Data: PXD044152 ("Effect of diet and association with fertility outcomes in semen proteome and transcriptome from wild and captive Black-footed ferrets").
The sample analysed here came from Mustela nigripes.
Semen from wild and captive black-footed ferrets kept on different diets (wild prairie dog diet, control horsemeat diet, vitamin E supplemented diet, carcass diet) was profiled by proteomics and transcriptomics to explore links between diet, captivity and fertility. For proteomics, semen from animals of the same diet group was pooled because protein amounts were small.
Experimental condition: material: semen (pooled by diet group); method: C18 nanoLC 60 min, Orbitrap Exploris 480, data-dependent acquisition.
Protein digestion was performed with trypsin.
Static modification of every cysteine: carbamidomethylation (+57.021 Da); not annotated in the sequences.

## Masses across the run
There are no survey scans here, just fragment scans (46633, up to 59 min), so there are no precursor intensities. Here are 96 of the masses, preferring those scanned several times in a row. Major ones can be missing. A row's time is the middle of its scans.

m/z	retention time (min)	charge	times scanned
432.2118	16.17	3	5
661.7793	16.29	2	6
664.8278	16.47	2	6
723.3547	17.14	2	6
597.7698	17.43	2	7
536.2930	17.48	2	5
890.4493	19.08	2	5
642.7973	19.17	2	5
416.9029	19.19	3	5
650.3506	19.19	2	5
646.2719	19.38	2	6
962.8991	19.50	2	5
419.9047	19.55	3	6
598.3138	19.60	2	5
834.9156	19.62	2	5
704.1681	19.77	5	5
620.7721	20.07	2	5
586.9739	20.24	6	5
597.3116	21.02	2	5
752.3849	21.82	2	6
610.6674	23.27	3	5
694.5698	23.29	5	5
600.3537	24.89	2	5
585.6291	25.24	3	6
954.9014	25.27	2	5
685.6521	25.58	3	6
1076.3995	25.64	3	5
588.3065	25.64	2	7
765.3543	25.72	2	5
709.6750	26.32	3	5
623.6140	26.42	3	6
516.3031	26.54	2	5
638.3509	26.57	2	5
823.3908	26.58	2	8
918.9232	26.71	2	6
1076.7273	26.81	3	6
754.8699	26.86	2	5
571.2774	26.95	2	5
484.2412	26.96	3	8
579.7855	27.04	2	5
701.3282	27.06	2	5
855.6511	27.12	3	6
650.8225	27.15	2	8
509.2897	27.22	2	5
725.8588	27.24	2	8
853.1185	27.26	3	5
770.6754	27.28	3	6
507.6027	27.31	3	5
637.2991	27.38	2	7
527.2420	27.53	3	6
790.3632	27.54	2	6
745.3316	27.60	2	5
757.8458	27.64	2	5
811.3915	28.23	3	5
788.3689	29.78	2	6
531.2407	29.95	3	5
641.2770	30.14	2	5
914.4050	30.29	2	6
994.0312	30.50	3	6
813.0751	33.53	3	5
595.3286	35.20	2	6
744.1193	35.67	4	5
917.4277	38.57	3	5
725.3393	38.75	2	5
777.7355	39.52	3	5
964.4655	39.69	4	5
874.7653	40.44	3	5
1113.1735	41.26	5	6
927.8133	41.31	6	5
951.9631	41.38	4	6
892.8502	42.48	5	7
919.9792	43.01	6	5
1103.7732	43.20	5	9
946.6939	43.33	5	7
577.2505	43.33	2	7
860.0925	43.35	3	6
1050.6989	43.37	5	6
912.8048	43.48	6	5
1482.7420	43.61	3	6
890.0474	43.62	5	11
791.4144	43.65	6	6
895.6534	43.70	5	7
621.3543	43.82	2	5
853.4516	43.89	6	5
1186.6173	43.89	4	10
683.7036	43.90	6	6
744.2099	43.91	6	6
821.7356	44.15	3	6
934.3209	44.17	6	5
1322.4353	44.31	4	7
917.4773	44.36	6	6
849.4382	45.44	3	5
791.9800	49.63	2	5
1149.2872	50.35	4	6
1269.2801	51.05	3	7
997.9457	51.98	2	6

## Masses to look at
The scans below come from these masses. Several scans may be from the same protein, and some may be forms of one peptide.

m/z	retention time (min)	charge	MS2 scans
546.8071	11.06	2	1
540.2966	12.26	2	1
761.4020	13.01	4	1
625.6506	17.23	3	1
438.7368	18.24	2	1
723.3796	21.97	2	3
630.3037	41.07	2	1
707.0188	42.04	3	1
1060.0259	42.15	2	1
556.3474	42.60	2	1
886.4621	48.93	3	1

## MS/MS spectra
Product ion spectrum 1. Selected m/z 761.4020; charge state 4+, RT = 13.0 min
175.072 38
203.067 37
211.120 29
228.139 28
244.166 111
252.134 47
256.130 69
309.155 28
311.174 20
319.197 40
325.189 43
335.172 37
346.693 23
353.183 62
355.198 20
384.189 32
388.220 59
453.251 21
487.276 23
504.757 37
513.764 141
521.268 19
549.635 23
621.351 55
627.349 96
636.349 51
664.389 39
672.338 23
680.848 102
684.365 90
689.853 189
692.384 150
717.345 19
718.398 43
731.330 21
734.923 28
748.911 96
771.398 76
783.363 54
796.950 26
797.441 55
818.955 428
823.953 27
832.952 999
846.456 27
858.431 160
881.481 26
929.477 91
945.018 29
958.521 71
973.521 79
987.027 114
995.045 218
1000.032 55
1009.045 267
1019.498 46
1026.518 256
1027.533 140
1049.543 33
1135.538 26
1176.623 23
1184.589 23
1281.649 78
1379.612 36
Best hit: ARPGAPAAPGTPARPGAPAPPGTPASSGPSAQPK - very strong
Source protein: Uncharacterized protein LOC101681015 isoform X1 (LOC101681015, A0A8U0RZC7, Mustela putorius)
Identified fragments: 175.072 = int SS, 211.120 = b2-NH3, 244.166 = y2, 252.134 = int PPG, 256.130 = int PGT, 311.174 = b7^2+, 346.693 = b8^2+, 353.183 = int PGTP, 355.198 = y3-NH3, 384.189 = int PSAQ, 453.251 = b5, 504.757 = y11-H2O^2+, 513.764 = y11^2+, 621.351 = b7, 627.349 = y6, 636.349 = b14^2+, 664.389 = a8, 680.848 = y15-H2O^2+, 684.365 = y7, 689.853 = y15^2+, 692.384 = b8, 748.911 = b17^2+, 771.398 = y8, 797.441 = b18^2+, 823.953 = b19-H2O^2+, 832.952 = b19^2+, 846.456 = b10, 858.431 = y9, 881.481 = b20^2+, 929.477 = y10, 958.521 = b22^2+, 1000.032 = y22^2+, 1009.045 = b23^2+, 1026.518 = y11, 1027.533 = b12-NH3, 1184.589 = y13, 1281.649 = y14

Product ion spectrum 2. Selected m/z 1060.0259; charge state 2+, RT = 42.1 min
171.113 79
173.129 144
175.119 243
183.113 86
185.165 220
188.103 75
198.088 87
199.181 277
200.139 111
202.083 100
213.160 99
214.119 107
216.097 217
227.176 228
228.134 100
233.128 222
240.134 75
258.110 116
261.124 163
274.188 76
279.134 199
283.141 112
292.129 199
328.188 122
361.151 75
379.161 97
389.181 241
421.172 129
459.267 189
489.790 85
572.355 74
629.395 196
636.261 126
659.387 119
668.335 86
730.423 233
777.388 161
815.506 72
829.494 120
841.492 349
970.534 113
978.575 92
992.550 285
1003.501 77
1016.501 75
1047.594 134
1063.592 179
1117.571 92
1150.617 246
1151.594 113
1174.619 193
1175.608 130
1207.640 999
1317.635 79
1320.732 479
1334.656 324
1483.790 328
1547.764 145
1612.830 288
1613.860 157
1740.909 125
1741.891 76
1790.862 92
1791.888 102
Best hit: NTYQEYLGSAYVTAVGNLR - very strong
Source protein: Lactotransferrin (LTF, A0A8U0S581, Mustela putorius)
Identified fragments: 171.113 = int LG, 175.119 = y1, 188.103 = a2, 198.088 = b2-H2O, 200.139 = int NL-CO, 216.097 = b2, 228.134 = int NL, 258.110 = int QE, 292.129 = int YQ, 361.151 = b3-H2O, 379.161 = b3, 421.172 = int YQE, 459.267 = y4, 636.261 = b5, 730.423 = y7, 829.494 = y8, 992.550 = y9, 1063.592 = y10, 1150.617 = y11, 1207.640 = y12, 1320.732 = y13, 1483.790 = y14, 1612.830 = y15

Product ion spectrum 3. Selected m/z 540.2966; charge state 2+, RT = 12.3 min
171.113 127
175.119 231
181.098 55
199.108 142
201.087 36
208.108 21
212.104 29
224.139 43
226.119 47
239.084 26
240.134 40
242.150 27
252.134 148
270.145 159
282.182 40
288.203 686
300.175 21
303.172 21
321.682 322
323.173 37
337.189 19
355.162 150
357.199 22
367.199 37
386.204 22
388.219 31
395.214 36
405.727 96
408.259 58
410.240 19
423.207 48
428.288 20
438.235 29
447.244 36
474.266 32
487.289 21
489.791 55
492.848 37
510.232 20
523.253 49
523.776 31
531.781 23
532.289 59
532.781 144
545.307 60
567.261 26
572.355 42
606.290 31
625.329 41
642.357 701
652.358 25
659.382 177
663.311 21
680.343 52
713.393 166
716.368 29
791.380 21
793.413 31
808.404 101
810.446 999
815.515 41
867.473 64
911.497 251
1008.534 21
Best hit: APTPAPAADIR - very strong
Source protein: Uncharacterized protein LOC101681015 isoform X1 (LOC101681015, A0A8U0RZC7, Mustela putorius)
Identified fragments: 171.113 = int PT-CO, 175.119 = y1, 181.098 = int PT-H2O, 199.108 = int PT, 240.134 = int APA, 242.150 = a3, 252.134 = b3-H2O, 270.145 = b3, 288.203 = y2, 321.682 = y6^2+, 337.189 = int PAPA, 355.162 = int PAAD, 357.199 = y7^2+, 367.199 = b4, 386.204 = y3-NH3, 405.727 = y8^2+, 410.240 = a5, 438.235 = b5, 447.244 = y9-H2O^2+, 474.266 = y4, 523.253 = int PAPAAD, 531.781 = precursor-NH3^2+, 545.307 = y5, 625.329 = y6-NH3, 642.357 = y6, 713.393 = y7, 793.413 = y8-NH3, 810.446 = y8, 911.497 = y9

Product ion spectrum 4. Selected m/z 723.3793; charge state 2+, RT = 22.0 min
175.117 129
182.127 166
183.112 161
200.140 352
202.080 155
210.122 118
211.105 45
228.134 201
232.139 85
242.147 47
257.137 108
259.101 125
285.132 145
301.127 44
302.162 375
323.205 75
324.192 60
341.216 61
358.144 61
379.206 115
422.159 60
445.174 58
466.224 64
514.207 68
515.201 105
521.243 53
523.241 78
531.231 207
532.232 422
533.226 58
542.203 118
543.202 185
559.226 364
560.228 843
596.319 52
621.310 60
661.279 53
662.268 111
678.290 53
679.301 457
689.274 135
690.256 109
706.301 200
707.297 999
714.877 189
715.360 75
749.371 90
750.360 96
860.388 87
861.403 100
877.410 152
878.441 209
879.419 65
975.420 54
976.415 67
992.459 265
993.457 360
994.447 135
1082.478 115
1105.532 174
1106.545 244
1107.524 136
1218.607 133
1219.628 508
Best hit: QVLLDQQNQFGR - very strong
Source protein: Lactotransferrin (LTF, A0A8U0S581, Mustela putorius)
Identified fragments: 175.117 = y1, 200.140 = a2, 210.122 = b2-H2O, 211.105 = b2-NH3, 228.134 = b2, 232.139 = y2, 323.205 = b3-H2O, 324.192 = b3-NH3, 341.216 = b3, 379.206 = y3, 621.310 = y5, 714.877 = precursor-NH3^2+, 749.371 = y6, 860.388 = y7-NH3, 877.410 = y7, 975.420 = y8-NH3, 976.415 = y8-NH3 13C, 992.459 = y8, 1105.532 = y9, 1218.607 = y10

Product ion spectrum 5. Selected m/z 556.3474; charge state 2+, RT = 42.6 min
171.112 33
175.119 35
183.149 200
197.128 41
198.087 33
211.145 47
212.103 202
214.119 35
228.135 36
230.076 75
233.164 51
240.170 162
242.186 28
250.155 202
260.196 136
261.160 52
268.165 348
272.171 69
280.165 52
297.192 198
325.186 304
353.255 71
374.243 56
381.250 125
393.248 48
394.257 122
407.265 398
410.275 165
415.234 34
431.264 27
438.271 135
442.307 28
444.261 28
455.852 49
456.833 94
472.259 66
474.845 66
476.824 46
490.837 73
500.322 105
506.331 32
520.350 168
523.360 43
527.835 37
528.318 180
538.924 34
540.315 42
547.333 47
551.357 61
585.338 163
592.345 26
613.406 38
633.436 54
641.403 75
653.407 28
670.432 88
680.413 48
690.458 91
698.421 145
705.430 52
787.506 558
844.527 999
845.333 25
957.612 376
Best hit: GPLGPGLIFLK - very strong
Source protein: Polyserase-2-like (LOC123393969, A0A8U0SJC7, Mustela putorius)
Identified fragments: 171.112 = int LG, 183.149 = int PL-CO, 211.145 = int PL, 212.103 = int GPG, 233.164 = int IF-CO, 240.170 = a3, 242.186 = y2-H2O, 250.155 = b3-H2O, 260.196 = y2, 261.160 = int IF, 268.165 = b3, 297.192 = a4, 325.186 = b4, 374.243 = int LIF, 381.250 = int PGLI, 394.257 = y7^2+, 407.265 = y3, 431.264 = int GLIF, 520.350 = y4, 527.835 = y10^2+, 528.318 = int PGLIF, 592.345 = b7, 633.436 = y5, 641.403 = int PGLIFL, 690.458 = y6, 705.430 = b8, 787.506 = y7, 844.527 = y8, 957.612 = y9

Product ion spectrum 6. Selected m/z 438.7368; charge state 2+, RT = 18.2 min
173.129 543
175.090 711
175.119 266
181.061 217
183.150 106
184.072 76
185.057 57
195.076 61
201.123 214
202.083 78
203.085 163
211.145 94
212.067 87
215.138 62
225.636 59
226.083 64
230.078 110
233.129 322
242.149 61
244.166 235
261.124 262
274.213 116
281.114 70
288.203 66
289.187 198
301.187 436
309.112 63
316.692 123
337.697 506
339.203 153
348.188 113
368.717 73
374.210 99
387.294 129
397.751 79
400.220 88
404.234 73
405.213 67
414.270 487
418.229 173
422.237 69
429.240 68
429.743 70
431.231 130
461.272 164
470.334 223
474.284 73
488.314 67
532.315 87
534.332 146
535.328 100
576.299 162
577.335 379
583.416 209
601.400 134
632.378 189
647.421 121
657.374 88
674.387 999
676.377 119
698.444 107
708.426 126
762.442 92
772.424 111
Best hit: AMPYLGPK - very strong
Source protein: Polyserase-2-like (LOC123393969, A0A8U0SJC7, Mustela putorius)
Identified fragments: 175.090 = a2, 203.085 = b2, 244.166 = y2, 301.187 = y3, 337.697 = y6^2+, 374.210 = int PYL, 414.270 = y4, 431.231 = int PYLG, 577.335 = y5, 674.387 = y6

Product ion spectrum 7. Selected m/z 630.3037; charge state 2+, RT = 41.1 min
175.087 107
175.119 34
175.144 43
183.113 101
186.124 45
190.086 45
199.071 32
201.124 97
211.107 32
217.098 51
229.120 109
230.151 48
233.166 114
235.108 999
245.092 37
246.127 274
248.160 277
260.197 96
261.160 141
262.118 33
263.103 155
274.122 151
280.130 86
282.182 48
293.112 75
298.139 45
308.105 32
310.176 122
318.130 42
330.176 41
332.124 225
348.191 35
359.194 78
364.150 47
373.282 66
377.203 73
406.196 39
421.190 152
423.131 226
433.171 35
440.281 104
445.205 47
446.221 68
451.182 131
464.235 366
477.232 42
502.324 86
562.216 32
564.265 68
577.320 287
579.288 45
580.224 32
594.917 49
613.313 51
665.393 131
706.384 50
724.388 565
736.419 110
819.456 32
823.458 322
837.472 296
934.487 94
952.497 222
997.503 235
Best hit: DFCLFLSETK - very strong
Source protein: Lactotransferrin (LTF, A0A8U0S581, Mustela putorius)
Identified fragments: 183.113 = int LS-H2O, 201.124 = int LS, 230.151 = y2-H2O, 233.166 = int LF-CO, 235.108 = a2, 245.092 = b2-H2O, 246.127 = int CL-CO, 248.160 = y2, 261.160 = int LF, 263.103 = b2, 274.122 = int CL, 308.105 = int FC, 318.130 = int SET, 348.191 = int FLS, 359.194 = y3-H2O, 377.203 = y3, 421.190 = int FCL, 423.131 = b3, 446.221 = y4-H2O, 464.235 = y4, 477.232 = int FLSE, 577.320 = y5, 706.384 = y6-H2O, 724.388 = y6, 819.456 = y7-H2O, 837.472 = y7, 997.503 = y8

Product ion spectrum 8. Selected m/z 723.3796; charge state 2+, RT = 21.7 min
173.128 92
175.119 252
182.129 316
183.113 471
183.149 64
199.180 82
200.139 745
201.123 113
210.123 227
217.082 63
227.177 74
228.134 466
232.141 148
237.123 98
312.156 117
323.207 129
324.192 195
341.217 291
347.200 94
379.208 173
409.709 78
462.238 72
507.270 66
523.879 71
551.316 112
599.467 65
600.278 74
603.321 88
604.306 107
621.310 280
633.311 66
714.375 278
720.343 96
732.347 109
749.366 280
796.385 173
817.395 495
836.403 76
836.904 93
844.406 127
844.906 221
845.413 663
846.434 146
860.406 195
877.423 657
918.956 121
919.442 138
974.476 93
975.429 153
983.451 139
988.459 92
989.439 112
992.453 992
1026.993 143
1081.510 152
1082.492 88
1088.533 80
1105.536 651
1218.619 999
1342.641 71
Same precursor as scan 4 and at about the same time. Shared peaks include that scan's y2, y3, y5, y6, y7, y8, y9 and y10.
Best hit: QVLLDQQNQFGR - very strong
Source protein: Lactotransferrin (LTF, A0A8U0S581, Mustela putorius)
Identified fragments: 175.119 = y1, 199.180 = int LL-CO, 200.139 = a2, 210.123 = b2-H2O, 227.177 = int LL, 228.134 = b2, 232.141 = y2, 323.207 = b3-H2O, 324.192 = b3-NH3, 341.217 = b3, 379.208 = y3, 507.270 = y4, 551.316 = b5-H2O, 621.310 = y5, 714.375 = precursor-H2O^2+, 732.347 = y6-NH3, 749.366 = y6, 860.406 = y7-NH3, 877.423 = y7, 975.429 = y8-NH3, 992.453 = y8, 1105.536 = y9, 1218.619 = y10

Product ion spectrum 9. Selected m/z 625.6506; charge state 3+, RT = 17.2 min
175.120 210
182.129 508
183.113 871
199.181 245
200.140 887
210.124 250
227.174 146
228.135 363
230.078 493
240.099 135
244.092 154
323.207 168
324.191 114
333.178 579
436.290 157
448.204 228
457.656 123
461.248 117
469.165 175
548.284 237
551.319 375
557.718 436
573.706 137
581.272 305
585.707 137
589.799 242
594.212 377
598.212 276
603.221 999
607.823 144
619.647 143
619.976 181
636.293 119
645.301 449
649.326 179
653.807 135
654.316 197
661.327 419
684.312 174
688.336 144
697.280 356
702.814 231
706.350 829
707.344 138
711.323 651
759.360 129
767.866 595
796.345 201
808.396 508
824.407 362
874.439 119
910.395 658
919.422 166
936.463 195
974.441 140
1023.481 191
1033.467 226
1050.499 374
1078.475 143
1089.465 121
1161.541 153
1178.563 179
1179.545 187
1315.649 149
Compared with scan 8, the neutral mass is about 429.19 Da heavier. Recurring here: scan 8's b2. Moved by the same mass: that scan's y2 to 661.327 (y6 here), y3 to 808.396 (y7 here), y4 to 936.463 (y8 here), y5 to 1050.499 (y9 here), y6 to 1178.563 (y10 here).
Best hit: QVLLDQQNQFGRN[Deamidated]GEK - strong
Source protein: Lactotransferrin (LTF, A0A8U0S581, Mustela putorius)
Identified fragments: 199.181 = int LL-CO, 200.140 = a2, 210.124 = b2-H2O, 227.174 = int LL, 228.135 = b2, 244.092 = int DQ, 323.207 = b3-H2O, 324.191 = b3-NH3, 333.178 = y3, 436.290 = b4-H2O, 448.204 = y4, 551.319 = b5-H2O, 581.272 = y10-NH3^2+, 619.647 = precursor-H2O^3+, 619.976 = precursor-NH3^3+, 645.301 = y11-NH3^2+, 653.807 = y11^2+, 661.327 = y6, 702.814 = y12-NH3^2+, 711.323 = y12^2+, 759.360 = y13-NH3^2+, 767.866 = y13^2+, 808.396 = y7, 824.407 = y14^2+, 919.422 = y8-NH3, 936.463 = y8, 1033.467 = y9-NH3, 1050.499 = y9, 1178.563 = y10

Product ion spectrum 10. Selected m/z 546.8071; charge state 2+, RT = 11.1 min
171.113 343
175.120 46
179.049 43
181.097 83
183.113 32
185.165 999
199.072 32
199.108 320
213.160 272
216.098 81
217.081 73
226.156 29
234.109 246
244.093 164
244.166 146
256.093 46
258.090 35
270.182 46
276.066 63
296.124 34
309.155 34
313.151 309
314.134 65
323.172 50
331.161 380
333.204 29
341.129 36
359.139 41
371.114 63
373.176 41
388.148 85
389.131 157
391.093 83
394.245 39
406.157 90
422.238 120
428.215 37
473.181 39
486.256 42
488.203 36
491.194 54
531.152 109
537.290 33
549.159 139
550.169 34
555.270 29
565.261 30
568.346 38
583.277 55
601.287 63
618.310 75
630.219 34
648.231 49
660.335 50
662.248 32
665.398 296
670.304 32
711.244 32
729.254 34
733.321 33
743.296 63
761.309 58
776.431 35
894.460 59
Best hit: TPTQPPQVPK - strong
Source protein: Uncharacterized protein LOC101681015 isoform X1 (LOC101681015, A0A8U0RZC7, Mustela putorius)
Identified fragments: 171.113 = a2, 181.097 = b2-H2O, 199.108 = b2, 226.156 = y2-H2O, 244.166 = y2, 323.172 = int QPP, 333.204 = y6^2+, 422.238 = int PPQV, 428.215 = b4, 568.346 = y5, 665.398 = y6, 776.431 = y7-NH3
Likely also present: LVGTDDCPTN, 2+, precursor 546.24. Ions: 213.160 = b2, 234.109 = y2, 270.182 = b3, 331.161 = y3, 486.256 = b5, 491.194 = y4, 601.287 = b6, 761.309 = b7

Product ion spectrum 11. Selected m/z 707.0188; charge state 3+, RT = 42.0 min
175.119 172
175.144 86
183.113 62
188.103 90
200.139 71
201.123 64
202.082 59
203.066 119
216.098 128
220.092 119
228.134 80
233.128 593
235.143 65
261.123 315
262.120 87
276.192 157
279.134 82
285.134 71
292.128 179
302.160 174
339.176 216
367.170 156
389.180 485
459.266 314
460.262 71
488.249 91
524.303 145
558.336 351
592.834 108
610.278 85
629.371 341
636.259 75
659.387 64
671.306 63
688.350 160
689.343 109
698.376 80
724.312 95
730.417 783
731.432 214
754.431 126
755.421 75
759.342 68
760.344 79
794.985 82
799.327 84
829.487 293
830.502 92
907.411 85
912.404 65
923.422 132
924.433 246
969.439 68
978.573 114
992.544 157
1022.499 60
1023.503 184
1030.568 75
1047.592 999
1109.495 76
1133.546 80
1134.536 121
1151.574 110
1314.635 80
Same neutral mass as scan 2, in a different charge state and at about the same time. Recurring here: scan 2's b2, b5, y1, y4, y7, y8 and y9.
Best hit: NTYQEYLGSAYVTAVGNLR - very strong
Source protein: Lactotransferrin (LTF, A0A8U0S581, Mustela putorius)
Identified fragments: 175.119 = y1, 188.103 = a2, 216.098 = b2, 228.134 = int AVG, 459.266 = y4, 558.336 = y5, 629.371 = y6, 636.259 = b5, 730.417 = y7, 799.327 = b6, 829.487 = y8, 912.404 = b7, 969.439 = b8, 992.544 = y9, 1109.495 = b10-H2O

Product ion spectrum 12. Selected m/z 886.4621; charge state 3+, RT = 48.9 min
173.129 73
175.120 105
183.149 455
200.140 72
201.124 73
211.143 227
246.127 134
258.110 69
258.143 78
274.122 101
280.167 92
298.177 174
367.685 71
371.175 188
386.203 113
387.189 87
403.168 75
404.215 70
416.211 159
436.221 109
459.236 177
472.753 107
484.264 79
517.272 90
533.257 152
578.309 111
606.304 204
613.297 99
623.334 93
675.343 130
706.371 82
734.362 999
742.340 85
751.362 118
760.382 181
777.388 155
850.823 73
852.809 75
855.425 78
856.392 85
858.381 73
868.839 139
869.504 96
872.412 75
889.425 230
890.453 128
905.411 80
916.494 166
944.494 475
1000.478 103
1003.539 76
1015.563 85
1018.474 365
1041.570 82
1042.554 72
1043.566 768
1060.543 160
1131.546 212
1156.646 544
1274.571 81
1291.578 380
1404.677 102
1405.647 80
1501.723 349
Best hit: [Gln->pyro-Glu]-QPLHFQPLVLPICLEENLEQEK - very strong
Source protein: Polyserase-2-like (LOC123393969, A0A8U0SJC7, Mustela putorius)
Identified fragments: 183.149 = int PL-CO, 211.143 = int PL, 246.127 = int IC-CO, 258.110 = int EQ, 258.143 = y2-H2O, 274.122 = int IC, 367.685 = b6^2+, 371.175 = int PIC, 386.203 = y3-H2O, 387.189 = y3-NH3, 404.215 = y3, 416.211 = b7^2+, 459.236 = b4, 472.753 = b8^2+, 533.257 = y4, 578.309 = a5, 606.304 = b5, 613.297 = int PICLE, 623.334 = int PLHFQ, 706.371 = a6, 734.362 = b6, 742.340 = int PICLEE, 751.362 = y12^2+, 760.382 = y6, 889.425 = y7, 944.494 = b8, 1018.474 = y8, 1043.566 = b9, 1131.546 = y9, 1156.646 = b10, 1274.571 = y10-NH3, 1291.578 = y10, 1404.677 = y11, 1501.723 = y12

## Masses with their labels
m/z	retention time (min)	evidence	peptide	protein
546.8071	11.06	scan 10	TPTQPPQVPK	Uncharacterized protein LOC101681015 isoform X1 (A0A8U0RZC7)
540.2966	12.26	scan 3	APTPAPAADIR	Uncharacterized protein LOC101681015 isoform X1 (A0A8U0RZC7)
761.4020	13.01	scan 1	ARPGAPAAPGTPARPGAPAPPGTPASSGPSAQPK	Uncharacterized protein LOC101681015 isoform X1 (A0A8U0RZC7)
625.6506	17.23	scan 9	QVLLDQQNQFGRN[Deamidated]GEK	LTF
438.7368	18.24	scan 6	AMPYLGPK	Polyserase-2-like (A0A8U0SJC7)
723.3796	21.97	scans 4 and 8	QVLLDQQNQFGR	LTF
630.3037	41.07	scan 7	DFCLFLSETK	LTF
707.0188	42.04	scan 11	NTYQEYLGSAYVTAVGNLR	LTF
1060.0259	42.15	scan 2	NTYQEYLGSAYVTAVGNLR	LTF
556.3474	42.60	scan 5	GPLGPGLIFLK	Polyserase-2-like (A0A8U0SJC7)
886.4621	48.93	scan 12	[Gln->pyro-Glu]-QPLHFQPLVLPICLEENLEQEK	Polyserase-2-like (A0A8U0SJC7)

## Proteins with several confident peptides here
- Scans 1, 3 and 10: 3 peptides of Uncharacterized protein LOC101681015 isoform X1 (LOC101681015, A0A8U0RZC7, Mustela putorius). These scans cover residues 123-156, 170-179 and 503-513 of its 543 residues.
- Scans 2, 4, 7, 8, 9 and 11: 4 peptides of Lactotransferrin (LTF, A0A8U0S581, Mustela putorius). These scans cover residues 628-643, 647-656 and 674-692 of its 708 residues.
- Scans 5, 6 and 12: 3 peptides of Polyserase-2-like (LOC123393969, A0A8U0SJC7, Mustela putorius). These scans cover residues 62-102 of its 526 residues.